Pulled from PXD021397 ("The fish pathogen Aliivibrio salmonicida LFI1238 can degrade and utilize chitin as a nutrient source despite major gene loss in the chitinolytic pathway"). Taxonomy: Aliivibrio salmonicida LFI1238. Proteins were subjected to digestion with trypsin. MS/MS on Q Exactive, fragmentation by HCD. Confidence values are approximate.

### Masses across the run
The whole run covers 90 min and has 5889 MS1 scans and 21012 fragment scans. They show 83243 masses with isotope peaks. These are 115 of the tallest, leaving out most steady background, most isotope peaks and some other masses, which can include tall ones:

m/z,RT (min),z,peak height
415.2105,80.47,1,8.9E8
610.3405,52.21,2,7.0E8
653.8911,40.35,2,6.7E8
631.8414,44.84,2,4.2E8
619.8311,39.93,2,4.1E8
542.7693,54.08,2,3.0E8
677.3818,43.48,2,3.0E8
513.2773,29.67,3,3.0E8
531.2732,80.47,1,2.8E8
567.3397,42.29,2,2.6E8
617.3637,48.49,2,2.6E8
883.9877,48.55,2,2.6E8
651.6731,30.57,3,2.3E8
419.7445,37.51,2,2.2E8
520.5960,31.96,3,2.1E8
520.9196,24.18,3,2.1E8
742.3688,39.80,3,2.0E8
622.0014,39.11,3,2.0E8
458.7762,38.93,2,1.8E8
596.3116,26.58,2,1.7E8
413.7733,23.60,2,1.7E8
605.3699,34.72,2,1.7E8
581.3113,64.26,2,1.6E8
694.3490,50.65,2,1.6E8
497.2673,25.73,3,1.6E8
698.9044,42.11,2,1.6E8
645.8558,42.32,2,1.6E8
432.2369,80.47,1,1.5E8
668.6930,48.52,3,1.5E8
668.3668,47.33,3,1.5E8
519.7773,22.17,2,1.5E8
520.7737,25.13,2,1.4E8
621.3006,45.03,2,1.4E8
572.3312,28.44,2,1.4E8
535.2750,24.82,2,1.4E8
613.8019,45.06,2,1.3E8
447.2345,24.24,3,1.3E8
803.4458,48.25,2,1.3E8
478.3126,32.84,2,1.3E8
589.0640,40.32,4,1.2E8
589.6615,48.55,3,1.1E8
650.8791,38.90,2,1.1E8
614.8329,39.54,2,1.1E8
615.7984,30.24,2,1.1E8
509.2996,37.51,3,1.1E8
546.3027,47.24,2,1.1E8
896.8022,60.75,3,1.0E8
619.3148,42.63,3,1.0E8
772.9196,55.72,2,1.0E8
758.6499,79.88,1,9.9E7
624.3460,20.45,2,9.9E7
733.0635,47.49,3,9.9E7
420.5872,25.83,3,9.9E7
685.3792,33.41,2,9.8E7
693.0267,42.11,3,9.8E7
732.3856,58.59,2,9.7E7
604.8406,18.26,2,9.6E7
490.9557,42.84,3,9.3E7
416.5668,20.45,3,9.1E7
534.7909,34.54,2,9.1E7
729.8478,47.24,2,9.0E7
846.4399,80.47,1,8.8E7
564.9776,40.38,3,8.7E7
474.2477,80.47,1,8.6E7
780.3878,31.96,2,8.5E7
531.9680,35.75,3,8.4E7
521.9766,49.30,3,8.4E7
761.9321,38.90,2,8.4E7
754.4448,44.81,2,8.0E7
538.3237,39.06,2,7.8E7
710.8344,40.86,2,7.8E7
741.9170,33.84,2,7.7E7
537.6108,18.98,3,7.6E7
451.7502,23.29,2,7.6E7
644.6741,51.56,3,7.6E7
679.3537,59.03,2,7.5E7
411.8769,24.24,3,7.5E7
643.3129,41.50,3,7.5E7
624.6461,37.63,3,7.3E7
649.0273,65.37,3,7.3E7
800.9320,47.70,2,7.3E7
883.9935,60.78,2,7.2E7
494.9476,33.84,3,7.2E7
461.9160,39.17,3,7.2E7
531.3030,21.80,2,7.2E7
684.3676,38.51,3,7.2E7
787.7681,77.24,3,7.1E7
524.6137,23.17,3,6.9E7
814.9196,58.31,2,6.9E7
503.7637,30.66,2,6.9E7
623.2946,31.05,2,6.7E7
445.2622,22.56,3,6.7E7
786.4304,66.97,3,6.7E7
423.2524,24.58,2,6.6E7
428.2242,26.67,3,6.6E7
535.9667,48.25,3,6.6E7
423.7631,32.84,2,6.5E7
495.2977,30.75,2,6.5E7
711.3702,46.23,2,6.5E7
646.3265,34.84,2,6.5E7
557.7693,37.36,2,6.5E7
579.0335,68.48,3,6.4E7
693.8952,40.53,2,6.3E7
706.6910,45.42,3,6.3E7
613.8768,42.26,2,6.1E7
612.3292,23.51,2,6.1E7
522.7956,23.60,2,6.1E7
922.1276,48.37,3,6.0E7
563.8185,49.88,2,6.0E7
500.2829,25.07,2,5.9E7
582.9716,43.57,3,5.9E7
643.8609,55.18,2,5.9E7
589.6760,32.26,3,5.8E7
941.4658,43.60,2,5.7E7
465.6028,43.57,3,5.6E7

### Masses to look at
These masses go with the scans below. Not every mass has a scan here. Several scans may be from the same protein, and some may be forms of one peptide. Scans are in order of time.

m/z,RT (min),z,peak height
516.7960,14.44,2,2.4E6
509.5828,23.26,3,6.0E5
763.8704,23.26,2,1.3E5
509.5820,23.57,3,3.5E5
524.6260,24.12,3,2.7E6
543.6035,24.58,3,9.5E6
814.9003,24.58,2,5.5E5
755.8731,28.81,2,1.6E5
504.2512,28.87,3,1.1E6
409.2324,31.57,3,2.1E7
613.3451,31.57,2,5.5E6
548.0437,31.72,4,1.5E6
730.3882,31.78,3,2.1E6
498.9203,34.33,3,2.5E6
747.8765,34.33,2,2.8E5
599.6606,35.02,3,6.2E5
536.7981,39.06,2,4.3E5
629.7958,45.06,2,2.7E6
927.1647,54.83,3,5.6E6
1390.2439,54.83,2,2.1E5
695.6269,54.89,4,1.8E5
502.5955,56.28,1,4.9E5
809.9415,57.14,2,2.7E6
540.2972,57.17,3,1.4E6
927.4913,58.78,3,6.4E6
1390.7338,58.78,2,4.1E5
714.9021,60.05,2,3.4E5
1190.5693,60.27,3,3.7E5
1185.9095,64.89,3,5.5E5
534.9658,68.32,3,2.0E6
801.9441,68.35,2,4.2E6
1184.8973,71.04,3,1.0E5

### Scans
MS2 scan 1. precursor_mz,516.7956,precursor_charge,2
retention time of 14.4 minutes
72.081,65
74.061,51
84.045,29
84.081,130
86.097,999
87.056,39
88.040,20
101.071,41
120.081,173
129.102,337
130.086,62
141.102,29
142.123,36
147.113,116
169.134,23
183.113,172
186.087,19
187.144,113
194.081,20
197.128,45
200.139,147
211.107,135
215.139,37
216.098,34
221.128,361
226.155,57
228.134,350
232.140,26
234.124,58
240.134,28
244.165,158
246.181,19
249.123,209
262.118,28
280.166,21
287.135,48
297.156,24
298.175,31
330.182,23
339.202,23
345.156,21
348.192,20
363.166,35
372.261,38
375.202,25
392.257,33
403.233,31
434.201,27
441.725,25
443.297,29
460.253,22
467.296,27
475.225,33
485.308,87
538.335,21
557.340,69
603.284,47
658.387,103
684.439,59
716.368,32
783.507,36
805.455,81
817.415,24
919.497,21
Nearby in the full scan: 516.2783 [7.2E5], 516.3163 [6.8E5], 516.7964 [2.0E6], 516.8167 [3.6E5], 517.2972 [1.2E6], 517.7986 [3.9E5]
Proposed peptide: LNFTNAKPK (very strong, 99%)
Explained peaks: 86.097 is Imm-L/I, 221.128 is int FT-CO, 228.134 is b2, 129.102 is y1-H2O, 249.123 is int FT, 120.081 is Imm-F, 244.165 is y2, 200.139 is a2, 211.107 is b2-NH3, 84.081 is Imm-K-NH3, 147.113 is y1, 658.387 is y6, 805.455 is y7, 557.340 is y5, 130.086 is y1-NH3, 234.124 is int NF-CO, 226.155 is y2-H2O, 74.061 is Imm-T, 287.135 is int TNA, 87.056 is Imm-N, 372.261 is y3, 363.166 is int NFT, 216.098 is int TN, 403.233 is y7²⁺, 443.297 is y4, 262.118 is int NF, 434.201 is int FTNA, 375.202 is b3, 460.253 is y8²⁺, 345.156 is int NFT-H2O, 919.497 is y8, 186.087 is int NA
Apparently also in the isolation window: LTTLQNEGR (2+, m/z 516.28): 215.139 is b2, 232.140 is y2, 475.225 is y4, 603.284 is y5, 716.368 is y6, 817.415 is y7

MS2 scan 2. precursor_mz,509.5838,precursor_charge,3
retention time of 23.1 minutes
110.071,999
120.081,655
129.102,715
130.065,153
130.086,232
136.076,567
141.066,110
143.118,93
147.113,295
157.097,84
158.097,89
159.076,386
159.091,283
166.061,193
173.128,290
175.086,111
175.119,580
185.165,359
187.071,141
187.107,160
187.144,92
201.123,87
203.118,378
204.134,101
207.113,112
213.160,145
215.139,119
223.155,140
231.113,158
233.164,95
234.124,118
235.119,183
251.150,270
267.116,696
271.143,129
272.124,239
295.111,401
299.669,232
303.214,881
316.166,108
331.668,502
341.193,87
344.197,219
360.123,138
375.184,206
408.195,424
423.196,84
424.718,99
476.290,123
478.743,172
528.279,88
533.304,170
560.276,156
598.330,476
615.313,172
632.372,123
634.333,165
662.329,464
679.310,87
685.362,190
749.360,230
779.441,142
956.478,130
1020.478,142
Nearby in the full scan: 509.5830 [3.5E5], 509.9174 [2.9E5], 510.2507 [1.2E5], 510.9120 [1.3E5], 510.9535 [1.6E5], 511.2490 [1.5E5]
Proposed peptide: M[+15.9949]FLVGDVSPM[+15.9949]DKR (very strong, 99%)
Explained peaks: 303.214 is y2, 267.116 is a2, 120.081 is Imm-F, 175.119 is y1, 331.668 is y5²⁺, 598.330 is y5-CH4SO, 662.329 is y5, 408.195 is b3, 295.111 is b2, 272.124 is int VGD, 299.669 is y5-CH4SO²⁺, 749.360 is y6, 344.197 is b3-CH4SO, 375.184 is y6²⁺, 685.362 is y6-CH4SO, 615.313 is b6-CH4SO, 231.113 is b2-CH4SO, 560.276 is y10²⁺, 1020.478 is y9, 360.123 is int PM[+15.9949]D, 956.478 is y9-CH4SO, 424.718 is y7²⁺, 528.279 is y10-CH4SO²⁺, 679.310 is b6

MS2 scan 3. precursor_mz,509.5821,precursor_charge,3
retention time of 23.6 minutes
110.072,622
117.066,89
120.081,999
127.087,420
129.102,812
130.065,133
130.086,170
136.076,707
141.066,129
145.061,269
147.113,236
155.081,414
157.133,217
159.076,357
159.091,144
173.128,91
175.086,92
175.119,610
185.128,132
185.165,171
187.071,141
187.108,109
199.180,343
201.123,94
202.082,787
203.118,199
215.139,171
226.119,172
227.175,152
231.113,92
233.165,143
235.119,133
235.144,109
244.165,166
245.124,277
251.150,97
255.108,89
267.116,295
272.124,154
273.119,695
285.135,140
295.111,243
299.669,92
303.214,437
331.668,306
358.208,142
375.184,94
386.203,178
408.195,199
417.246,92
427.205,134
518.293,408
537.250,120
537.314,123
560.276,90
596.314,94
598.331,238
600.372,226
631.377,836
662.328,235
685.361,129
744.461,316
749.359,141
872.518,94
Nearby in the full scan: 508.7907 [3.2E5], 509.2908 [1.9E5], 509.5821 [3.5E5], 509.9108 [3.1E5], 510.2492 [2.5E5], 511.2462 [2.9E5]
The same precursor as scan 2 and at about the same time. Shared peaks include that scan's b3, y1, y2, y5, y5²⁺, y6, y6²⁺ and y10²⁺.
Proposed peptide: M[+15.9949]FLVGDVSPM[+15.9949]DKR (very strong, 99%)
Explained peaks: 120.081 is Imm-F, 175.119 is y1, 303.214 is y2, 331.668 is y5²⁺, 267.116 is a2, 295.111 is b2, 598.331 is y5-CH4SO, 662.328 is y5, 408.195 is b3, 272.124 is int VGD, 749.359 is y6, 685.361 is y6-CH4SO, 375.184 is y6²⁺, 299.669 is y5-CH4SO²⁺, 231.113 is b2-CH4SO, 417.246 is int FLVG, 560.276 is y10²⁺

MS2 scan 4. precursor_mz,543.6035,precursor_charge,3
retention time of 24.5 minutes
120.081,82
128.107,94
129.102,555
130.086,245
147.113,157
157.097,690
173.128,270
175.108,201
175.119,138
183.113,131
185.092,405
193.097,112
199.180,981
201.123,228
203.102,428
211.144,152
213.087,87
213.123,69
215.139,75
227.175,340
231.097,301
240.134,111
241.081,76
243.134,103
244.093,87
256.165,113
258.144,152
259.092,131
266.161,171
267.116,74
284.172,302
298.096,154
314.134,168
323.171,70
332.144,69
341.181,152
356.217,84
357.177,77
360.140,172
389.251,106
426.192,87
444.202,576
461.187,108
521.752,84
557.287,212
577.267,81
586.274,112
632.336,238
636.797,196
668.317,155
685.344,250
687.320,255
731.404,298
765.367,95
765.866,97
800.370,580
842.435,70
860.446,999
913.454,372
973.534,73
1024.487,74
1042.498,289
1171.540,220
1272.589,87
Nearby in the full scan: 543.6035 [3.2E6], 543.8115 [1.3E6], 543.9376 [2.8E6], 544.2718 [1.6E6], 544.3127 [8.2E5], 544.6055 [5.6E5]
Proposed peptide: VGVTTEELDQIC[+57.0215]HK (very strong, 99%)
Explained peaks: 157.097 is b2, 800.370 is y6, 444.202 is y3, 129.102 is a2, 203.102 is int TT, 185.092 is int TT-H2O, 913.454 is y7, 284.172 is y2, 231.097 is int TE, 1042.498 is y8, 173.128 is int VT-CO, 687.320 is y11²⁺, 685.344 is y5, 130.086 is y1-NH3, 201.123 is int VT, 1171.540 is y9, 557.287 is y4, 175.108 is int TT-CO, 636.797 is y10²⁺, 360.140 is int TEE, 266.161 is y2-H2O, 314.134 is int TTE-H2O, 147.113 is y1, 668.317 is y5-NH3, 298.096 is int C[+57.0215]H, 258.144 is int GVT, 259.092 is int EE, 183.113 is int VT-H2O, 256.165 is b3, 586.274 is y9²⁺, 240.134 is int GVT-H2O, 461.187 is int TTEE, 243.134 is int EL, 765.866 is y13²⁺ isotope, 765.367 is y13²⁺, 244.093 is int DQ, 213.087 is int TE-H2O, 426.192 is y3-H2O, 1272.589 is y10, 521.752 is y8²⁺, 577.267 is y9-H2O²⁺, 357.177 is int LDQ, 241.081 is int EE-H2O, 215.139 is int EL-CO, 1024.487 is y8-H2O, 332.144 is int TTE
Apparently also in the isolation window: LIEVNETIR (2+, m/z 543.81): 175.119 is y1, 227.175 is b2, 356.217 is b3, 389.251 is y3, 632.336 is y5, 731.404 is y6, 860.446 is y7, 973.534 is y8

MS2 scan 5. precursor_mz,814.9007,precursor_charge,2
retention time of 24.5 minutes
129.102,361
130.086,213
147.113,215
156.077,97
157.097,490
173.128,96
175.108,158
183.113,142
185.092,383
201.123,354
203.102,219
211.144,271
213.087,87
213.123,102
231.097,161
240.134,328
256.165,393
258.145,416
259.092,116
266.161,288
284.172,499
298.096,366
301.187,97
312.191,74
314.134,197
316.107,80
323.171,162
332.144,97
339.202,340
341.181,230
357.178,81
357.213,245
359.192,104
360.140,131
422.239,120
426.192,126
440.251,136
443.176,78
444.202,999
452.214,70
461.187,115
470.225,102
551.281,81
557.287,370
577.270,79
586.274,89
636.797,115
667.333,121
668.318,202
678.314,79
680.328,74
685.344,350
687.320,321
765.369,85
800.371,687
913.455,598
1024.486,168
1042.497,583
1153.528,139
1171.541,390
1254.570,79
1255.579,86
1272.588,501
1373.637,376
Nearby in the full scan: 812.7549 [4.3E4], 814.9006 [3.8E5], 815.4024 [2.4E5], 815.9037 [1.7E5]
The same neutral mass as scan 4, at another charge and at about the same time. The peaks in common include scan 4's y7, y8, y9, y9²⁺, y10, y10²⁺, y11²⁺ and y13²⁺.
Proposed peptide: VGVTTEELDQIC[+57.0215]HK (very strong, 99%)
Explained peaks: 444.202 is y3, 800.371 is y6, 913.455 is y7, 1042.497 is y8, 1272.588 is y10, 284.172 is y2, 157.097 is b2, 258.145 is int GVT, 256.165 is b3, 1171.541 is y9, 185.092 is int TT-H2O, 1373.637 is y11, 557.287 is y4, 298.096 is int C[+57.0215]H, 129.102 is a2, 201.123 is int VT, 685.344 is y5, 339.202 is b4-H2O, 240.134 is int GVT-H2O, 687.320 is y11²⁺, 266.161 is y2-H2O, 357.213 is b4, 203.102 is int TT, 147.113 is y1, 130.086 is y1-NH3, 668.318 is y5-NH3, 314.134 is int TTE-H2O, 1024.486 is y8-H2O, 231.097 is int TE, 175.108 is int TT-CO, 183.113 is int VT-H2O, 1153.528 is y9-H2O, 440.251 is b5-H2O, 360.140 is int TEE, 426.192 is y3-H2O, 259.092 is int EE, 461.187 is int TTEE, 636.797 is y10²⁺, 359.192 is int GVTT, 332.144 is int TTE, 173.128 is int VT-CO, 586.274 is y9²⁺, 213.087 is int TE-H2O, 1255.579 is y10-H2O isotope, 765.369 is y13²⁺, 357.178 is int LDQ, 577.270 is y9-H2O²⁺, 678.314 is y11-H2O²⁺, 1254.570 is y10-H2O

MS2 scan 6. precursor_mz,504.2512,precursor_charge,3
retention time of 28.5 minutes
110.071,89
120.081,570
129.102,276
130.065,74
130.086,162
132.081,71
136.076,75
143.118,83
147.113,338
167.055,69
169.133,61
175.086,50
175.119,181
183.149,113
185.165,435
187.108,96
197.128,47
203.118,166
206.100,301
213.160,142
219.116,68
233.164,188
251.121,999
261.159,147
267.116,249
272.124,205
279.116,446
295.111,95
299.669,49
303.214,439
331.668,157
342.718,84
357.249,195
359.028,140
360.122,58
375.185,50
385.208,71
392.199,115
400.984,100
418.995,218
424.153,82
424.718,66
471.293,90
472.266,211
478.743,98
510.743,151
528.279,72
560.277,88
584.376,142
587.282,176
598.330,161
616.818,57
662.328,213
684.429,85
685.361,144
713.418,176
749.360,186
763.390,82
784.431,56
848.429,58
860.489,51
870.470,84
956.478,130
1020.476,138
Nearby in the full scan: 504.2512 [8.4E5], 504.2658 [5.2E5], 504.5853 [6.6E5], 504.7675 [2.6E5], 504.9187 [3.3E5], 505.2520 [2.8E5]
Compared with scan 3, this peptide measures about 15.99 Da lighter. Shared peaks include scan 3's y1, y2, y5, y5²⁺, y6, y6²⁺ and y10²⁺. Moved by the same mass: that scan's b2 to 279.116, b3 to 392.199.
Proposed peptide: MFLVGDVSPM[+15.9949]DKR (very strong, 99%)
Explained peaks: 251.121 is a2, 120.081 is Imm-F, 279.116 is b2, 303.214 is y2, 662.328 is y5, 272.124 is int VGD, 749.360 is y6, 175.119 is y1, 598.330 is y5-CH4SO, 331.668 is y5²⁺, 510.743 is y9²⁺, 685.361 is y6-CH4SO, 1020.476 is y9, 956.478 is y9-CH4SO, 392.199 is b3, 478.743 is y9-CH4SO²⁺, 560.277 is y10²⁺, 528.279 is y10-CH4SO²⁺, 385.208 is int LVGD, 424.718 is y7²⁺, 360.122 is int PM[+15.9949]D, 848.429 is y7, 616.818 is y11²⁺, 784.431 is y7-CH4SO, 375.185 is y6²⁺, 299.669 is y5-CH4SO²⁺

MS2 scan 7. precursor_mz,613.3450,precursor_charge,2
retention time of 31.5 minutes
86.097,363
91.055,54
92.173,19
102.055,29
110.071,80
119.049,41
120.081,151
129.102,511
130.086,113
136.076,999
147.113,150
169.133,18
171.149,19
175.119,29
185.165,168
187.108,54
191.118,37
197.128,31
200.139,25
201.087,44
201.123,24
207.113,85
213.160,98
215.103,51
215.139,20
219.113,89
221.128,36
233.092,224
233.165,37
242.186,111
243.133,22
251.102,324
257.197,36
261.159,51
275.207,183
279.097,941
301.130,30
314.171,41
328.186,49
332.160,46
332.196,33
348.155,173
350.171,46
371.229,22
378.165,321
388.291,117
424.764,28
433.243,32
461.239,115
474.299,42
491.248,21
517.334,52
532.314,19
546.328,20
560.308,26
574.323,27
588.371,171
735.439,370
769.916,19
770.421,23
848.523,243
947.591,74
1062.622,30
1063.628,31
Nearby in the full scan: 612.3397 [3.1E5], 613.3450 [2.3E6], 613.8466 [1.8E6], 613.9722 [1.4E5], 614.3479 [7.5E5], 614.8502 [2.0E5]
Proposed peptide: YDVLFAELKK (very strong, 99%)
Explained peaks: 136.076 is Imm-Y, 279.097 is b2, 129.102 is y1-H2O, 735.439 is y6, 86.097 is Imm-L/I, 251.102 is a2, 378.165 is b3, 848.523 is y7, 275.207 is y2, 348.155 is int FAE, 588.371 is y5, 185.165 is int VL-CO, 120.081 is Imm-F, 147.113 is y1, 388.291 is y3, 461.239 is int LFAE, 130.086 is y1-NH3, 242.186 is int LK, 213.160 is int VL, 219.113 is int FA, 947.591 is y8, 187.108 is int DV-CO, 517.334 is y4, 215.103 is int DV, 261.159 is int LF, 328.186 is int DVL, 350.171 is a3, 201.087 is int AE, 474.299 is y8²⁺, 314.171 is int AEL, 233.165 is int LF-CO, 191.118 is int FA-CO, 257.197 is y2-H2O, 332.196 is int LFA, 1063.628 is y9 isotope, 1062.622 is y9, 102.055 is Imm-E, 424.764 is y7²⁺, 243.133 is int EL, 371.229 is int ELK, 491.248 is b4, 215.139 is int EL-CO

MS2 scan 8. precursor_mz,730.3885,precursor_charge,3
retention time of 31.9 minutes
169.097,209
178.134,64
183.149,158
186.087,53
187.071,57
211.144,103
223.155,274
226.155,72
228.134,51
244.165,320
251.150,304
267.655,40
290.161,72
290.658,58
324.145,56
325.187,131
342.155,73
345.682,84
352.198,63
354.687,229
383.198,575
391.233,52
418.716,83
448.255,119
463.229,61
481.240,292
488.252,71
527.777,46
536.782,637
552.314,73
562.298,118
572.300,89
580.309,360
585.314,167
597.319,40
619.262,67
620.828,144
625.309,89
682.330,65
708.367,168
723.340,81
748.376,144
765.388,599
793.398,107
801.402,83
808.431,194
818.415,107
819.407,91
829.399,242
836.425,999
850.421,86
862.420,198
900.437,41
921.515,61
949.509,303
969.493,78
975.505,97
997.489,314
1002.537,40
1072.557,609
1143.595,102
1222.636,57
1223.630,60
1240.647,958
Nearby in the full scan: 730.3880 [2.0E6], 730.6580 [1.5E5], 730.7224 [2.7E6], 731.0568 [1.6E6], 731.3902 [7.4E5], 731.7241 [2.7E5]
Proposed peptide: HITEVQGAIPAPLNYHGFPK (very strong, 99%)
Explained peaks: 836.425 is b8, 1240.647 is y11, 536.782 is y9²⁺, 1072.557 is y9, 765.388 is b7, 383.198 is b7²⁺, 580.309 is b5, 244.165 is y2, 251.150 is b2, 949.509 is b9, 481.240 is b4, 223.155 is a2, 354.687 is b6²⁺, 169.097 is int PA, 862.420 is y7, 808.431 is a8, 708.367 is b6, 585.314 is y5, 183.149 is int IP-CO, 620.828 is y11²⁺, 748.376 is y6, 325.187 is int PLN, 448.255 is y4, 562.298 is b5-H2O, 818.415 is b8-H2O, 211.144 is int IP, 1143.595 is y10, 975.505 is y8, 625.309 is int PLNYH, 572.300 is y10²⁺, 345.682 is b6-H2O²⁺, 418.716 is b8²⁺, 342.155 is int HGF, 552.314 is a5, 226.155 is y2-H2O, 488.252 is y8²⁺, 682.330 is int PLNYHG, 352.198 is b3, 921.515 is a9, 463.229 is b4-H2O, 1223.630 is y11-NH3, 290.658 is b5²⁺, 186.087 is int QG, 391.233 is y3, 228.134 is int VQ

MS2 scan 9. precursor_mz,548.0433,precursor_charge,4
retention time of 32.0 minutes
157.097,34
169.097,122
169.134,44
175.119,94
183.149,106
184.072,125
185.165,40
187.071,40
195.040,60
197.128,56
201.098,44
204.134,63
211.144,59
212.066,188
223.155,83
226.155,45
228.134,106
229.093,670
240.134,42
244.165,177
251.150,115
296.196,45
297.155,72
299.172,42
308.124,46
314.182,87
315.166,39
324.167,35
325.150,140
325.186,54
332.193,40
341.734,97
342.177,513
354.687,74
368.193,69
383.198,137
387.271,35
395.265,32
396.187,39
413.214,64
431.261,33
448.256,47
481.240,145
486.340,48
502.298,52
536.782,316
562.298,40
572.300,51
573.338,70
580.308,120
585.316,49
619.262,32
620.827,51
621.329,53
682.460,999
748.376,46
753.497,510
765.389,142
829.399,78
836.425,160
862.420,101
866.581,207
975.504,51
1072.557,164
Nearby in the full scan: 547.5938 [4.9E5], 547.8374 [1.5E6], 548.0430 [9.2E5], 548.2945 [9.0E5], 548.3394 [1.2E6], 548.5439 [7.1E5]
The same neutral mass as scan 8, at another charge and at about the same time. The peaks in common include that scan's y5, y6, y7, y8, y9, y9²⁺, y10²⁺ and y11²⁺.
Proposed peptide: HITEVQGAIPAPLNYHGFPK (very strong, 99%)
Explained peaks: 536.782 is y9²⁺, 244.165 is y2, 1072.557 is y9, 836.425 is b8, 481.240 is b4, 765.389 is b7, 383.198 is b7²⁺, 580.308 is b5, 251.150 is b2, 862.420 is y7, 223.155 is a2, 354.687 is b6²⁺, 325.186 is int PLN, 621.329 is y11²⁺ isotope, 975.504 is y8, 620.827 is y11²⁺, 572.300 is y10²⁺, 585.316 is y5, 448.256 is y4, 748.376 is y6, 226.155 is y2-H2O, 562.298 is b5-H2O
Apparently also in the isolation window: AAEM[+15.9949]SFADEVAAVQKG (3+, m/z 547.26): 204.134 is y2, 332.193 is y3, 431.261 is y4, 502.298 is y5, 573.338 is y6

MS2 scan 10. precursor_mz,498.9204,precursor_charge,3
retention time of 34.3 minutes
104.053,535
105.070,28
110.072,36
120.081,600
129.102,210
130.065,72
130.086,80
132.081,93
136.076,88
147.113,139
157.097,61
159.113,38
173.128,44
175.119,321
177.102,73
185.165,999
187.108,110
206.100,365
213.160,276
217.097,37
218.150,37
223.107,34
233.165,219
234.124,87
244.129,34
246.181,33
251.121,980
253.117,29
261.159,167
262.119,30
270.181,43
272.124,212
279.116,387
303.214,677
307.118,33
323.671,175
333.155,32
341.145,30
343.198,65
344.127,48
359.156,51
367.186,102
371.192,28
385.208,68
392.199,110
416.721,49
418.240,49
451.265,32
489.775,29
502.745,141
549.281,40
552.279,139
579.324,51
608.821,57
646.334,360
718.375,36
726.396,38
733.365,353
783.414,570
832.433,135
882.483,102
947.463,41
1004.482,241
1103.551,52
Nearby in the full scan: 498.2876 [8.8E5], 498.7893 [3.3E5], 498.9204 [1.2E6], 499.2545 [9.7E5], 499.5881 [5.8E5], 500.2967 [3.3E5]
Compared with scan 6, the neutral mass is about 15.99 Da lighter. The peaks in common include that scan's b2, b3, y1 and y2. Shifted by that mass, divided by the ion's charge: that scan's y5 to 646.334, y5²⁺ to 323.671, y6 to 733.365, y6²⁺ to 367.186, y7 to 832.433.
Proposed peptide: MFLVGDVSPMDKR (very strong, 99%)
Explained peaks: 251.121 is a2, 303.214 is y2, 120.081 is Imm-F, 104.053 is Imm-M, 279.116 is b2, 646.334 is y5, 733.365 is y6, 175.119 is y1, 1004.482 is y9, 233.165 is int FL-CO, 272.124 is int VGD, 129.102 is int VG-CO, 323.671 is y5²⁺, 261.159 is int FL, 502.745 is y9²⁺, 552.279 is y10²⁺, 832.433 is y7, 392.199 is b3, 187.108 is int VS, 367.186 is y6²⁺, 385.208 is int LVGD, 157.097 is int VG, 608.821 is y11²⁺, 1103.551 is y10, 359.156 is int GDVS, 416.721 is y7²⁺, 418.240 is y3, 344.127 is int PMD, 947.463 is y8, 549.281 is y4, 159.113 is int VS-CO, 244.129 is int DK, 371.192 is int VGDV
Apparently also in the isolation window: IVGFQYLR (2+, m/z 498.29): 213.160 is b2, 270.181 is b3, 451.265 is y3, 579.324 is y4, 726.396 is y5, 783.414 is y6, 882.483 is y7

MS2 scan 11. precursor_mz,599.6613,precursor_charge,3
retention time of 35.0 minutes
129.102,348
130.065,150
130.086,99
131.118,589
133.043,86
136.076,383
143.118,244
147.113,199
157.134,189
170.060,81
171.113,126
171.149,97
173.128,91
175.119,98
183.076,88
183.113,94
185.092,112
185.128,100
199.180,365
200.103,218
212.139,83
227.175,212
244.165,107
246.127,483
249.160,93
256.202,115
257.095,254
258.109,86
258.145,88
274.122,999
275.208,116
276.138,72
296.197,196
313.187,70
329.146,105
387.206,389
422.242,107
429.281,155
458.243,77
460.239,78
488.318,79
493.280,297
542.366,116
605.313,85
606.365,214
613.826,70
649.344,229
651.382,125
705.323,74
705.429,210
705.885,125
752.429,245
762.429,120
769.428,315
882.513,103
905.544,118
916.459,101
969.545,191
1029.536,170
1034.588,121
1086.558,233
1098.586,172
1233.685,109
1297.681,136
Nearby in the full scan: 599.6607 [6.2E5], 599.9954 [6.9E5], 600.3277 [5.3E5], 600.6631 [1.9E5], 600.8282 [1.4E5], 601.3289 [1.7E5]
Proposed peptide: LC[+57.0215]LIAQESLYIAM[+15.9949]KK (very strong, 99%)
Explained peaks: 274.122 is b2, 246.127 is a2, 387.206 is b3, 136.076 is Imm-Y, 199.180 is int LI-CO, 129.102 is y1-H2O, 769.428 is y6, 493.280 is y4, 649.344 is y11²⁺, 200.103 is int AQ, 606.365 is y5, 227.175 is int LI, 705.429 is y6-CH4SO, 147.113 is y1, 969.545 is y8, 157.134 is int IA-CO, 1098.586 is y9, 429.281 is y4-CH4SO, 1297.681 is y11, 705.885 is y12²⁺, 1034.588 is y9-CH4SO, 762.429 is y13²⁺, 905.544 is y8-CH4SO, 542.366 is y5-CH4SO, 275.208 is y2, 1233.685 is y11-CH4SO, 422.242 is y3, 329.146 is int AQE, 882.513 is y7, 185.128 is int IA, 130.086 is y1-NH3, 258.109 is int QE, 133.043 is Imm-C(cam), 605.313 is y10-NH3²⁺, 458.243 is int C[+57.0215]LIA, 276.138 is int M[+15.9949]K, 313.187 is int IAQ, 613.826 is y10²⁺
Apparently also in the isolation window: LGGGYTYLLSR (2+, m/z 600.32): 171.113 is b2, 175.119 is y1, 488.318 is y4, 651.382 is y5, 752.429 is y6, 1029.536 is y9, 1086.558 is y10

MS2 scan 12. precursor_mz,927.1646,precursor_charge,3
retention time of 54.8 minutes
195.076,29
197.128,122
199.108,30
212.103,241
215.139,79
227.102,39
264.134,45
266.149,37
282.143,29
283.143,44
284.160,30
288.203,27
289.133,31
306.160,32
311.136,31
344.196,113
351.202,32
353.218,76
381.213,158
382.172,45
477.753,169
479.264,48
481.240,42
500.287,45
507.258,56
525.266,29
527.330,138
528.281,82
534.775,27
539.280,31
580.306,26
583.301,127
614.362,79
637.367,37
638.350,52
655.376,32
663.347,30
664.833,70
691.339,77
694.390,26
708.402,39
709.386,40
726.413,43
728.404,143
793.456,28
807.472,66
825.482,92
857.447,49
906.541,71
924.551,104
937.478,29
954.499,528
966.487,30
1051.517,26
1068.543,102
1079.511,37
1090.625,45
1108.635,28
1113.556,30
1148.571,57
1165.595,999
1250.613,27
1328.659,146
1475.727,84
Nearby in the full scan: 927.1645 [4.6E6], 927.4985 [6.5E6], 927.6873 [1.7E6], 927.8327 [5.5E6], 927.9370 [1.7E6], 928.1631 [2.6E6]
Proposed peptide: TLIGNGVAVVPSPVFYPNPENSPAALR (very strong, 99%)
Explained peaks: 1165.595 is y11, 954.499 is y9, 212.103 is int PN, 477.753 is y9²⁺, 381.213 is int VPSP, 1328.659 is y12, 728.404 is y7, 527.330 is y5, 583.301 is y11²⁺, 197.128 is b2-H2O, 344.196 is int PVF, 924.551 is b10, 1068.543 is y10, 825.482 is b9, 1475.727 is y13, 528.281 is int PSPVF, 614.362 is y6, 215.139 is b2, 353.218 is int PAAL, 906.541 is b10-H2O, 664.833 is y12²⁺, 807.472 is b9-H2O, 1148.571 is y11-NH3, 507.258 is int PVFY, 638.350 is b7-NH3, 857.447 is y8, 264.134 is int PSP-H2O, 1090.625 is b12-H2O, 283.143 is int FY-CO, 726.413 is b8, 709.386 is b8-NH3, 708.402 is b8-H2O, 227.102 is int PE, 637.367 is b7-H2O, 266.149 is int VPS-H2O, 655.376 is b7, 539.280 is b6-NH3, 311.136 is int FY, 199.108 is int PE-CO, 284.160 is int VPS, 282.143 is int PSP, 937.478 is y9-NH3, 1108.635 is b12, 534.775 is y10²⁺, 288.203 is y2, 1051.517 is y10-NH3
Apparently also in the isolation window: WFNEDKGFGFITQENGGPDVFAHFSAIQSEGFK (4+, m/z 927.44): 351.202 is y3, 966.487 is y9, 1113.556 is y10, 1250.613 is y11

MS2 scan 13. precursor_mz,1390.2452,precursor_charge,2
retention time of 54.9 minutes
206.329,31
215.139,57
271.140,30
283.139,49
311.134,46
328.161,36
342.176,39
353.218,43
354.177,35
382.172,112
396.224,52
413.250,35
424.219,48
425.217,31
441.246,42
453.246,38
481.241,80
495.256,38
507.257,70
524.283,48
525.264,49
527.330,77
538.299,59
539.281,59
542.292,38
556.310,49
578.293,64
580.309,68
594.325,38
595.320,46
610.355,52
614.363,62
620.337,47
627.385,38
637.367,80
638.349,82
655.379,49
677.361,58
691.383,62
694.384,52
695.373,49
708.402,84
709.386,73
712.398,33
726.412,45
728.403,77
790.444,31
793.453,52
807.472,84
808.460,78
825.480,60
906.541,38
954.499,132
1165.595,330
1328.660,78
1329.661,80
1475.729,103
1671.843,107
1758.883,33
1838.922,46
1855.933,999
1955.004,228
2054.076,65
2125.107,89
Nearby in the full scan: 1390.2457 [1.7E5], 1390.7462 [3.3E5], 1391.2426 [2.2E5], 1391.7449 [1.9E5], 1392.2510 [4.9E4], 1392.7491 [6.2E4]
Same neutral mass as scan 12, in a different charge state and at about the same time. The peaks in common include that scan's b9, y5, y6, y7, y9, y11, y12 and y13.
Proposed peptide: TLIGNGVAVVPSPVFYPNPENSPAALR (very strong, 99%)
Explained peaks: 1855.933 is y17, 1165.595 is y11, 1955.004 is y18, 954.499 is y9, 1671.843 is y15, 1475.729 is y13, 2125.107 is y20, 807.472 is b9-H2O, 708.402 is b8-H2O, 638.349 is b7-NH3, 1329.661 is y12 isotope, 637.367 is b7-H2O, 808.460 is b9-NH3, 1328.660 is y12, 527.330 is y5, 728.403 is y7, 709.386 is b8-NH3, 507.257 is int PVFY, 2054.076 is y19, 614.363 is y6, 825.480 is b9, 539.281 is b6-NH3, 538.299 is b6-H2O, 215.139 is b2, 655.379 is b7, 556.310 is b6, 1838.922 is y17-NH3, 726.412 is b8, 353.218 is int PAAL, 342.176 is int IGNG, 906.541 is b10-H2O, 627.385 is a7, 328.161 is int GNGV, 413.250 is y4-NH3, 1758.883 is y16, 271.140 is int NGV

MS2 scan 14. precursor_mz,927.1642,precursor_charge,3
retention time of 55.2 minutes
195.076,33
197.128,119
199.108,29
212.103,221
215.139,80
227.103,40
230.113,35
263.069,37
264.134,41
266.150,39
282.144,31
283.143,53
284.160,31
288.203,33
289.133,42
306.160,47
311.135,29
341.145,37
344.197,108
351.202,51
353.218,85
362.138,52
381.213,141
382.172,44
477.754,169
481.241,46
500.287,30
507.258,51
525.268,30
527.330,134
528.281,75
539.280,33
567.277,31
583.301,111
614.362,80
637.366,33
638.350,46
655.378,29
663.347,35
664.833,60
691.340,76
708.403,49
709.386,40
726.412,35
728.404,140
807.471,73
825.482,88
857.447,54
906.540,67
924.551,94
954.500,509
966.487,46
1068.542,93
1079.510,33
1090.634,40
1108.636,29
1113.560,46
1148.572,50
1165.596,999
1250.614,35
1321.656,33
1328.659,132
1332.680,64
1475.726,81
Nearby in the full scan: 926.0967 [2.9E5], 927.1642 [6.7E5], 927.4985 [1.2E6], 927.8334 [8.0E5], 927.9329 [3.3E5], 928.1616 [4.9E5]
The same precursor as scan 12 and at about the same time. Shared peaks include that scan's y9, y9²⁺, y10, y11, y11²⁺, y12, y12²⁺ and y13.
Proposed peptide: TLIGNGVAVVPSPVFYPNPENSPAALR (very strong, 99%)
Explained peaks: 1165.596 is y11, 954.500 is y9, 212.103 is int PN, 477.754 is y9²⁺, 381.213 is int VPSP, 728.404 is y7, 527.330 is y5, 1328.659 is y12, 197.128 is b2-H2O, 583.301 is y11²⁺, 344.197 is int PVF, 924.551 is b10, 1068.542 is y10, 825.482 is b9, 353.218 is int PAAL, 1475.726 is y13, 215.139 is b2, 614.362 is y6, 691.340 is int PSPVFY, 528.281 is int PSPVF, 807.471 is b9-H2O, 906.540 is b10-H2O, 664.833 is y12²⁺, 857.447 is y8, 507.258 is int PVFY, 1148.572 is y11-NH3, 708.403 is b8-H2O, 638.350 is b7-NH3, 264.134 is int PSP-H2O, 1090.634 is b12-H2O, 709.386 is b8-NH3, 227.103 is int PE, 266.150 is int VPS-H2O, 341.145 is int NPE, 726.412 is b8, 539.280 is b6-NH3, 288.203 is y2, 637.366 is b7-H2O, 284.160 is int VPS, 282.144 is int PSP, 199.108 is int PE-CO, 1108.636 is b12, 655.378 is b7
Apparently also in the isolation window: WFNEDKGFGFITQENGGPDVFAHFSAIQSEGFK (4+, m/z 927.44): 351.202 is y3, 567.277 is y5, 966.487 is y9, 1113.560 is y10, 1250.614 is y11, 1321.656 is y12

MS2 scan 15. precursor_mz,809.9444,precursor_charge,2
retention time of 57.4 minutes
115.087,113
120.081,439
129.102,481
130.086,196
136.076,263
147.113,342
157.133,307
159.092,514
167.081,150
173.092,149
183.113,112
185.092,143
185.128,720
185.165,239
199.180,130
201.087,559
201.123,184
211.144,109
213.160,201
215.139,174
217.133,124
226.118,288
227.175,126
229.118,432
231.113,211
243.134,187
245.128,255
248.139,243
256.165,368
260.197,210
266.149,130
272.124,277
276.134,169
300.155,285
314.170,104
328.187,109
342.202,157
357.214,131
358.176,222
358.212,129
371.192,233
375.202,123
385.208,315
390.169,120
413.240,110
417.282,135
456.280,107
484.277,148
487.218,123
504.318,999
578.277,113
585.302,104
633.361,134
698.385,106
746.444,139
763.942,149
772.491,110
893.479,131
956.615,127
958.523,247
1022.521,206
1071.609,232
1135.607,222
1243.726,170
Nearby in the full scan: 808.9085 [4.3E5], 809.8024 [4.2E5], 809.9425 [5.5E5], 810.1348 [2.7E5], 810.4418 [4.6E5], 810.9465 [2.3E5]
Proposed peptide: LAAEVLEM[+15.9949]IEPFIK (very strong, 99%)
Explained peaks: 504.318 is y4, 185.128 is b2, 129.102 is y1-H2O, 120.081 is Imm-F, 256.165 is b3, 147.113 is y1, 385.208 is b4, 157.133 is a2, 300.155 is int AEV, 272.124 is int AAE, 958.523 is y8-CH4SO, 371.192 is int AAEV, 1071.609 is y9-CH4SO, 1135.607 is y9, 260.197 is y2, 1022.521 is y8, 130.086 is y1-NH3, 342.202 is int EVL, 484.277 is b5, 746.444 is y6, 633.361 is y5, 357.214 is a4, 893.479 is y7, 358.212 is int PFI, 487.218 is int M[+15.9949]IEP, 390.169 is int LEM[+15.9949], 413.240 is int AEVL, 456.280 is a5

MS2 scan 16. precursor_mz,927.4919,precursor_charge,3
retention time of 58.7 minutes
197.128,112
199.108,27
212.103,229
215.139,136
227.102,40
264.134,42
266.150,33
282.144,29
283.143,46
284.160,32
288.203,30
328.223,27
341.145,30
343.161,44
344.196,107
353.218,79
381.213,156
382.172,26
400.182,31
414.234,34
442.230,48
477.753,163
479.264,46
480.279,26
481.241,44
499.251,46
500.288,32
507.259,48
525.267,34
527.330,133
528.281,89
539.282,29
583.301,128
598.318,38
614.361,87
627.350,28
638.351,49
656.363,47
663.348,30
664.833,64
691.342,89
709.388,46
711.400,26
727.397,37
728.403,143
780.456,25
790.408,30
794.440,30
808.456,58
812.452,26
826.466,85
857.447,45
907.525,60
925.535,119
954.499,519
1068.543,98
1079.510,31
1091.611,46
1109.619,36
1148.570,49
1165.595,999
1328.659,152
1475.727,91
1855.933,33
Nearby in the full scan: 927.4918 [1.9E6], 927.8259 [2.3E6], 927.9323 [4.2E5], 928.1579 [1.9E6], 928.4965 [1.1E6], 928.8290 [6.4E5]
Relative to scan 13, this peptide measures about 0.98 Da heavier. The peaks in common include scan 13's y5, y6, y7, y9, y11, y12, y13 and y17. Shifted by that mass: scan 13's b7 to 656.363, b8 to 727.397, b9 to 826.466.
Proposed peptide: TLIGN[+0.9840]GVAVVPSPVFYPNPENSPAALR (strong, 95%)
Explained peaks: 1165.595 is y11, 954.499 is y9, 212.103 is int PN, 477.753 is y9²⁺, 381.213 is int VPSP, 1328.659 is y12, 728.403 is y7, 215.139 is b2, 527.330 is y5, 583.301 is y11²⁺, 925.535 is b10, 197.128 is b2-H2O, 344.196 is int PVF, 1068.543 is y10, 1475.727 is y13, 528.281 is int PSPVF, 691.342 is int PSPVFY, 614.361 is y6, 826.466 is b9, 353.218 is int PAAL, 664.833 is y12²⁺, 907.525 is b10-H2O, 808.456 is b9-H2O, 1148.570 is y11-NH3, 638.351 is b7-H2O, 507.259 is int PVFY, 656.363 is b7, 1091.611 is b12-H2O, 709.388 is b8-H2O, 857.447 is y8, 343.161 is int IGN[+0.9840]G, 264.134 is int PSP-H2O, 227.102 is int PE, 727.397 is b8, 1109.619 is b12, 266.150 is int VPS-H2O, 1855.933 is y17, 284.160 is int VPS, 341.145 is int NPE, 288.203 is y2, 282.144 is int PSP, 539.282 is b6-H2O, 199.108 is int PE-CO, 328.223 is b3

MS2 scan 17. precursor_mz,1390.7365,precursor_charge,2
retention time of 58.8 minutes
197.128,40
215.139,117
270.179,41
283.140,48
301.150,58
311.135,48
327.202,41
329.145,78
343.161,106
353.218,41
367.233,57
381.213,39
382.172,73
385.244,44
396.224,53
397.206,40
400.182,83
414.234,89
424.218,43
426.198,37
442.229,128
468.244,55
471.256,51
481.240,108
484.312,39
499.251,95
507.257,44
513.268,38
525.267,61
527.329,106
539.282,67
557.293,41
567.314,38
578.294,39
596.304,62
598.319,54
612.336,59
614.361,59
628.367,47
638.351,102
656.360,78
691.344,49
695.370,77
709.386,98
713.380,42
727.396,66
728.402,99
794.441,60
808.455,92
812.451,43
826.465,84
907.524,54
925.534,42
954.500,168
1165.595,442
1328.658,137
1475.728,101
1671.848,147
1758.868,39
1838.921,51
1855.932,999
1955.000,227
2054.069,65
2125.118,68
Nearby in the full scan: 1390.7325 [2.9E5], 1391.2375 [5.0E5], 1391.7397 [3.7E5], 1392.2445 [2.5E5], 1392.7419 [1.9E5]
The same neutral mass as scan 16, at another charge and at about the same time. Recurring here: that scan's y5, y6, y7, y9, y11, y12, y13 and y17.
Proposed peptide: TLIGN[+0.9840]GVAVVPSPVFYPNPENSPAALR (strong, 95%)
Explained peaks: 1855.932 is y17, 1165.595 is y11, 1955.000 is y18, 954.500 is y9, 1671.848 is y15, 1328.658 is y12, 215.139 is b2, 527.329 is y5, 343.161 is int IGN[+0.9840]G, 638.351 is b7-H2O, 1475.728 is y13, 728.402 is y7, 709.386 is b8-H2O, 808.455 is b9-H2O, 826.465 is b9, 329.145 is int GN[+0.9840]GV, 656.360 is b7, 2125.118 is y20, 539.282 is b6-H2O, 727.396 is b8, 2054.069 is y19, 614.361 is y6, 367.233 is b4-H2O, 907.524 is b10-H2O, 691.344 is int PSPVFY, 628.367 is a7, 385.244 is b4, 507.257 is int PVFY, 925.534 is b10, 327.202 is int GVAV, 353.218 is int PAAL, 270.179 is int VAV, 557.293 is b6, 197.128 is b2-H2O, 381.213 is int VPSP, 1758.868 is y16

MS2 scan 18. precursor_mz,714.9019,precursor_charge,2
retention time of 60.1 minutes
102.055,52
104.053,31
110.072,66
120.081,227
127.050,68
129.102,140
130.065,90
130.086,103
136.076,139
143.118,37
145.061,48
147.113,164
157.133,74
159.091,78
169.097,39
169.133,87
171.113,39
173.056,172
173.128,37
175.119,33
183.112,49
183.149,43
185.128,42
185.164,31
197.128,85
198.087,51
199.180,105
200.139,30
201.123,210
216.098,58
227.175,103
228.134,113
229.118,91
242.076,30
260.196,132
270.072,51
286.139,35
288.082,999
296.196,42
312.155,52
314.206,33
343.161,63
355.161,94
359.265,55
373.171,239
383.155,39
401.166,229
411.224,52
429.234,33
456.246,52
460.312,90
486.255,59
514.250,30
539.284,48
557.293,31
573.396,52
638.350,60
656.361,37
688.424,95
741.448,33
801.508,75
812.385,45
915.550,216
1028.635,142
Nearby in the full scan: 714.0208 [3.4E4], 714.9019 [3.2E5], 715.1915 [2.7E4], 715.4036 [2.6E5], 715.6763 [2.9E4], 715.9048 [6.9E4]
Proposed peptide: N[+0.9840]GDIINLDITVIK (very strong, 98%)
Explained peaks: 288.082 is b3, 373.171 is a4, 401.166 is b4, 915.550 is y8, 201.123 is int TV, 173.056 is b2, 147.113 is y1, 1028.635 is y9, 129.102 is y1-H2O, 260.196 is y2, 228.134 is int IN, 199.180 is int II-CO, 130.086 is y1-NH3, 227.175 is int II, 688.424 is y6, 229.118 is int DI, 460.312 is y4, 801.508 is y7, 343.161 is int NLD, 486.255 is a5, 359.265 is y3, 573.396 is y5, 456.246 is int DIIN, 270.072 is b3-H2O, 183.112 is int TV-H2O, 145.061 is a2, 296.196 is int ITV-H2O, 383.155 is b4-H2O, 173.128 is int TV-CO, 286.139 is int GDI, 429.234 is int DITV, 314.206 is int ITV, 514.250 is b5, 200.139 is int IN-CO

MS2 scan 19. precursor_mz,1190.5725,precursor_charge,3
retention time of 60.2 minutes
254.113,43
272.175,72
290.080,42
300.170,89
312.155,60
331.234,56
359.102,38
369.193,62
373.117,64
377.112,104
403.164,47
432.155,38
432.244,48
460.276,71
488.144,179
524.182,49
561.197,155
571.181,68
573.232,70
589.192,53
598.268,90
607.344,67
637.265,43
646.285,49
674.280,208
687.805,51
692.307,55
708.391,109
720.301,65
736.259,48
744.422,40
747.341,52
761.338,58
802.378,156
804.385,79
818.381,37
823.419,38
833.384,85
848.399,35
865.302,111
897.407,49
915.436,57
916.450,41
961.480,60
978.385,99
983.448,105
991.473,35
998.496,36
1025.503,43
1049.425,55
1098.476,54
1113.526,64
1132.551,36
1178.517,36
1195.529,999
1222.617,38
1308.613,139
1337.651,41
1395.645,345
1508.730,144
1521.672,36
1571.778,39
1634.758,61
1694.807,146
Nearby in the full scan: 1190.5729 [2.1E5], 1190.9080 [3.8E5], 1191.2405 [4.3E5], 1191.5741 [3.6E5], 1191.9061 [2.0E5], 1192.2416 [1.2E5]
Proposed peptide: QLPSSC[+57.0215]ELKPVDGGM[+15.9949]FIWLSLPDC[+57.0215]DTFELAK (strong, 90%)
Explained peaks: 1195.529 is y10, 1395.645 is y12, 674.280 is int PSSC[+57.0215]EL, 488.144 is int PDC[+57.0215]D, 561.197 is int PSSC[+57.0215]E, 1694.807 is y14, 1508.730 is y13, 1308.613 is y11, 708.391 is y6, 983.448 is y8, 377.112 is int SC[+57.0215]E, 598.268 is y10²⁺, 300.170 is int IW, 272.175 is int IW-CO, 460.276 is y4, 573.232 is int PVDGGM[+15.9949], 607.344 is y5, 373.117 is int PDC[+57.0215], 312.155 is int PVD, 331.234 is y3, 1098.476 is y9, 589.192 is int PDC[+57.0215]DT, 524.182 is int C[+57.0215]DTF, 897.407 is b8-H2O, 736.259 is int PDC[+57.0215]DTF, 403.164 is int C[+57.0215]EL, 1025.503 is b9-H2O, 290.080 is int C[+57.0215]E, 1337.651 is b12-NH3, 359.102 is int SC[+57.0215]E-H2O, 823.419 is y7, 432.155 is int PSSC[+57.0215], 1222.617 is b11-NH3

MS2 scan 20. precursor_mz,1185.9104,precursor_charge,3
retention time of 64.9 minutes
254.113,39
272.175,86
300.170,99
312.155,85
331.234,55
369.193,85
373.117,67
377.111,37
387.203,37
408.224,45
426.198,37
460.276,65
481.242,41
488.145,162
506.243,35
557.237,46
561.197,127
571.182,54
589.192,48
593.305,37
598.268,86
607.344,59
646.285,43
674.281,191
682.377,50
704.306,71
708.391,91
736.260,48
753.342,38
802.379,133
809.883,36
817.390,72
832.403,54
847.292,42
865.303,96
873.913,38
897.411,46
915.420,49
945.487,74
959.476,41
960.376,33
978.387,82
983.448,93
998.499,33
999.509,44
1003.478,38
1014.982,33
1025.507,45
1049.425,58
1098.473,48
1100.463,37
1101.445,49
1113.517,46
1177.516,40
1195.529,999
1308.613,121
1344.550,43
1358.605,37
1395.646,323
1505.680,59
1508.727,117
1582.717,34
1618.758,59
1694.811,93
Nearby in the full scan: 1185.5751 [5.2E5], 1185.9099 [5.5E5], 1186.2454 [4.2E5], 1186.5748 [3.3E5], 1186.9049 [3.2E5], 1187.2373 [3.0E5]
Proposed peptide: QLPSSC[+57.0215]ELKPVDGGMFIWLSLPDC[+57.0215]DTFELAK selected as M+2 (strong, 90%)
Explained peaks: 1195.529 is y10, 1395.646 is y12, 674.281 is int PSSC[+57.0215]EL, 488.145 is int PDC[+57.0215]D, 561.197 is int PSSC[+57.0215]E, 1308.613 is y11, 1508.727 is y13, 300.170 is int IW, 1694.811 is y14, 983.448 is y8, 708.391 is y6, 598.268 is y10²⁺, 272.175 is int IW-CO, 369.193 is int WLS-H2O, 312.155 is int PVD, 373.117 is int PDC[+57.0215], 460.276 is y4, 607.344 is y5, 331.234 is y3, 915.420 is b8, 736.260 is int PDC[+57.0215]DTF, 589.192 is int PDC[+57.0215]DT, 1098.473 is y9, 897.411 is b8-H2O, 557.237 is int PVDGGM, 1025.507 is b9-H2O, 408.224 is b4-H2O, 1177.516 is y10-H2O, 873.913 is b16²⁺, 387.203 is int WLS, 426.198 is int PVDGG, 377.111 is int SC[+57.0215]E, 1582.717 is b15-NH3, 1014.982 is b18-NH3²⁺

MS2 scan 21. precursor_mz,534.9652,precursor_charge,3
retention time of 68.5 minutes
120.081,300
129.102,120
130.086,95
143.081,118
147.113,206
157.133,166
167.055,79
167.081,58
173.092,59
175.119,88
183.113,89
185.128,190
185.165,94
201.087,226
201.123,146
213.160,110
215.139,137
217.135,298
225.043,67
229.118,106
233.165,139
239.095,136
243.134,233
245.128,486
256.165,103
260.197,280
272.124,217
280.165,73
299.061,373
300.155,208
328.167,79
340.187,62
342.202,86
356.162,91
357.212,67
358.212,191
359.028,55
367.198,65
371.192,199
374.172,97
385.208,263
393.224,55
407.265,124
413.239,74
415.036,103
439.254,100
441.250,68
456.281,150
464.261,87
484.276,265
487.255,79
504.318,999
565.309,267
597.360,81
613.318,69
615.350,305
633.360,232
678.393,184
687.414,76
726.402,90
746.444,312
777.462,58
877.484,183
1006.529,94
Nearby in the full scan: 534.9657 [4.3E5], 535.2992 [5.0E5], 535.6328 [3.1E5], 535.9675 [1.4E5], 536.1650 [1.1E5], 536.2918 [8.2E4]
Against scan 15, this peptide measures about 16.00 Da lighter. Recurring here: scan 15's b3, b4, b5, y1, y2, y4, y5 and y6. Moved by the same mass: that scan's y7 to 877.484, y8 to 1006.529.
Proposed peptide: LAAEVLEMIEPFIK (very strong, 99%)
Explained peaks: 504.318 is y4, 245.128 is int PF, 746.444 is y6, 615.350 is y5-H2O, 120.081 is Imm-F, 217.135 is int PF-CO, 260.197 is y2, 484.276 is b5, 385.208 is b4, 243.134 is int LE, 633.360 is y5, 201.087 is int AE, 272.124 is int AAE, 300.155 is int AEV, 147.113 is y1, 371.192 is int AAEV, 358.212 is int PFI, 185.128 is b2, 877.484 is y7, 157.133 is a2, 456.281 is a5, 215.139 is int LE-CO, 407.265 is y3, 129.102 is y1-H2O, 143.081 is int AA, 213.160 is int VL, 256.165 is b3, 374.172 is int LEM, 130.086 is y1-NH3, 185.165 is int VL-CO, 1006.529 is y8, 356.162 is int LEM-H2O, 726.402 is b7, 342.202 is int EVL, 597.360 is b6, 487.255 is int LEMI, 413.239 is int AEVL, 357.212 is a4, 367.198 is b4-H2O, 340.187 is int IEP, 173.092 is int AE-CO
Apparently also in the isolation window: EVTSPLSLVITAFAR (3+, m/z 535.31): 175.119 is y1, 229.118 is b2, 393.224 is y3, 464.261 is y4, 565.309 is y5, 678.393 is y6, 777.462 is y7

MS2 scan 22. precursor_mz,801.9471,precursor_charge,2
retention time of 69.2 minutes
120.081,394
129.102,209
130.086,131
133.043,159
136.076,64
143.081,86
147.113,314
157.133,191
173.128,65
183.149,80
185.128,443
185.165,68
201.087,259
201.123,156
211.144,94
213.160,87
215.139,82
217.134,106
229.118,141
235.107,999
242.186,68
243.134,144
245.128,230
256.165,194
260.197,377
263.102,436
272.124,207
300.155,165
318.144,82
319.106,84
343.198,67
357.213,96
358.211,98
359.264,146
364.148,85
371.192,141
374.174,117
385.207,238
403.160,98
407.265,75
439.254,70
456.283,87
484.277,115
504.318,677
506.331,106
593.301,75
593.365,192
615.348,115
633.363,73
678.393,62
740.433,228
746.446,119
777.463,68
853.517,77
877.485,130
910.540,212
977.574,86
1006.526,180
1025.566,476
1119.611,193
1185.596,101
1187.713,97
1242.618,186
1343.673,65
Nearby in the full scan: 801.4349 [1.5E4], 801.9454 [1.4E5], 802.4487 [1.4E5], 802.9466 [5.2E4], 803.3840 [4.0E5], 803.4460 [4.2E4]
The same neutral mass as scan 21, at another charge. Shared peaks include that scan's y1, y2, y3, y4, y5, y6, y7 and y8.
Proposed peptide: LAAEVLEMIEPFIK (very strong, 99%)
Explained peaks: 504.318 is y4, 185.128 is b2, 120.081 is Imm-F, 260.197 is y2, 147.113 is y1, 385.207 is b4, 129.102 is y1-H2O, 272.124 is int AAE, 256.165 is b3, 1119.611 is y9, 157.133 is a2, 1006.526 is y8, 300.155 is int AEV, 371.192 is int AAEV, 130.086 is y1-NH3, 877.485 is y7, 746.446 is y6, 374.174 is int LEM, 615.348 is y5-H2O, 484.277 is b5, 358.211 is int PFI, 357.213 is a4, 456.283 is a5, 407.265 is y3, 633.363 is y5, 242.186 is y2-H2O
Apparently also in the isolation window: EVTSPLSLVITAFAR (2+, m/z 802.45): 229.118 is b2, 678.393 is y6, 777.463 is y7, 977.574 is y9, 1187.713 is y11

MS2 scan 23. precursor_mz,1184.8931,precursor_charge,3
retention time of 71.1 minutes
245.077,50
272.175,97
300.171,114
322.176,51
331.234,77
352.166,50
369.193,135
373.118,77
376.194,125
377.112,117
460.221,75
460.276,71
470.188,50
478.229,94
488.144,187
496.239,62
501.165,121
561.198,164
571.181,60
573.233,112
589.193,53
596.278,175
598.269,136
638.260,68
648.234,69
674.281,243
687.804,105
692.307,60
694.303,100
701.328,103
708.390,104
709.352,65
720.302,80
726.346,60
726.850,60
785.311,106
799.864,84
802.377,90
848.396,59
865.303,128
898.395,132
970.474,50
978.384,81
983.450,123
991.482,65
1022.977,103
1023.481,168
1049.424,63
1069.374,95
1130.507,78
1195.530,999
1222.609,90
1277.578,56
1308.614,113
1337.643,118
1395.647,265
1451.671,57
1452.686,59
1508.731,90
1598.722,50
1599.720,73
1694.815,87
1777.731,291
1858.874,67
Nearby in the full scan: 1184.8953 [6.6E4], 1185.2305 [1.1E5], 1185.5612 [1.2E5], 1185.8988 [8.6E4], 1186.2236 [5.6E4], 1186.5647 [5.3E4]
Relative to scan 19, this peptide measures about 17.04 Da lighter. The peaks in common include scan 19's y6, y8, y10, y10²⁺, y11, y12, y13 and y14.
Proposed peptide: [-17.0265]-QLPSSC[+57.0215]ELKPVDGGM[+15.9949]FIWLSLPDC[+57.0215]DTFELAK (very strong, 99%)
Explained peaks: 1195.530 is y10, 1395.647 is y12, 674.281 is int PSSC[+57.0215]EL, 488.144 is int PDC[+57.0215]D, 1023.481 is b18²⁺ isotope, 561.198 is int PSSC[+57.0215]E, 598.269 is y10²⁺, 898.395 is b8, 983.450 is y8, 1337.643 is b12, 377.112 is int SC[+57.0215]E, 300.171 is int IW, 1308.614 is y11, 573.233 is int PVDGGM[+15.9949], 785.311 is b7, 708.390 is y6, 1022.977 is b18²⁺, 272.175 is int IW-CO, 478.229 is b5-H2O, 1222.609 is b11, 1508.731 is y13, 1694.815 is y14, 799.864 is b15²⁺, 373.118 is int PDC[+57.0215], 331.234 is y3, 1599.720 is b15 isotope, 460.276 is y4, 638.260 is b6-H2O, 1858.874 is b17, 496.239 is b5, 726.850 is b14²⁺ isotope, 726.346 is b14²⁺, 1452.686 is b14 isotope, 1451.671 is b14, 589.193 is int PDC[+57.0215]DT, 322.176 is b3, 1598.722 is b15

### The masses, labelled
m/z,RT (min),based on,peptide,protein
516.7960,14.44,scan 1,LNFTNAKPK,Aminotransferase (B6EQ64)
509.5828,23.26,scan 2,M[+15.9949]FLVGDVSPM[+15.9949]DKR,map
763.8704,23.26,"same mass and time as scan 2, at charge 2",M[+15.9949]FLVGDVSPM[+15.9949]DKR,map
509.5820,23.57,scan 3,M[+15.9949]FLVGDVSPM[+15.9949]DKR,map
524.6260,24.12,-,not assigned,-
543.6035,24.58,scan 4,VGVTTEELDQIC[+57.0215]HK,map
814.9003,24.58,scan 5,VGVTTEELDQIC[+57.0215]HK,map
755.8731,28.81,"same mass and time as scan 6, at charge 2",MFLVGDVSPM[+15.9949]DKR,map
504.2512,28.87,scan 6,MFLVGDVSPM[+15.9949]DKR,map
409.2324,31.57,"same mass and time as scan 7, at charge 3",YDVLFAELKK,Aminotransferase (B6EQ64)
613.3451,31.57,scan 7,YDVLFAELKK,Aminotransferase (B6EQ64)
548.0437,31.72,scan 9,HITEVQGAIPAPLNYHGFPK,map
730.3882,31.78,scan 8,HITEVQGAIPAPLNYHGFPK,map
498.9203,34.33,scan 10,MFLVGDVSPMDKR,map
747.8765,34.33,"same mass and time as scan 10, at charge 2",MFLVGDVSPMDKR,map
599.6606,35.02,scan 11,LC[+57.0215]LIAQESLYIAM[+15.9949]KK,map
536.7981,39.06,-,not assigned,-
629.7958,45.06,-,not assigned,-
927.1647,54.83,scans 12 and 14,TLIGNGVAVVPSPVFYPNPENSPAALR,Aminotransferase (B6EQ64)
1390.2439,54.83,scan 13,TLIGNGVAVVPSPVFYPNPENSPAALR,Aminotransferase (B6EQ64)
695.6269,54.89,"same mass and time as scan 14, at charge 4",TLIGNGVAVVPSPVFYPNPENSPAALR,Aminotransferase (B6EQ64)
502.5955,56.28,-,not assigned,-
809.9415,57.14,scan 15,LAAEVLEM[+15.9949]IEPFIK,map
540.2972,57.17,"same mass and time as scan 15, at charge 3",LAAEVLEM[+15.9949]IEPFIK,map
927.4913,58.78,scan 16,TLIGN[+0.9840]GVAVVPSPVFYPNPENSPAALR,Aminotransferase (B6EQ64)
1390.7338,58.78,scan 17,TLIGN[+0.9840]GVAVVPSPVFYPNPENSPAALR,Aminotransferase (B6EQ64)
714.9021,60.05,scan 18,N[+0.9840]GDIINLDITVIK,map
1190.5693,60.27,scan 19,QLPSSC[+57.0215]ELKPVDGGM[+15.9949]FIWLSLPDC[+57.0215]DTFELAK,Aminotransferase (B6EQ64)
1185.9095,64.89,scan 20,QLPSSC[+57.0215]ELKPVDGGMFIWLSLPDC[+57.0215]DTFELAK selected as M+2,Aminotransferase (B6EQ64)
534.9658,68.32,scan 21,LAAEVLEMIEPFIK,map
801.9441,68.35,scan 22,LAAEVLEMIEPFIK,map
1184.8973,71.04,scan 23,[-17.0265]-QLPSSC[+57.0215]ELKPVDGGM[+15.9949]FIWLSLPDC[+57.0215]DTFELAK,Aminotransferase (B6EQ64)

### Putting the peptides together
- Scans 1, 7, 12, 13, 14, 16, 17, 19, 20 and 23: 4 peptides of Aminotransferase (VSAL_II0078, B6EQ64). These scans cover residues 290-366 of its 384 residues.
- Scans 2, 3, 4, 5, 6, 8, 9, 10, 11, 15, 18, 21 and 22: 6 peptides of Methionine aminopeptidase (map, B6EK58). These scans cover residues 20-67, 100-112 and 122-149 of its 275 residues.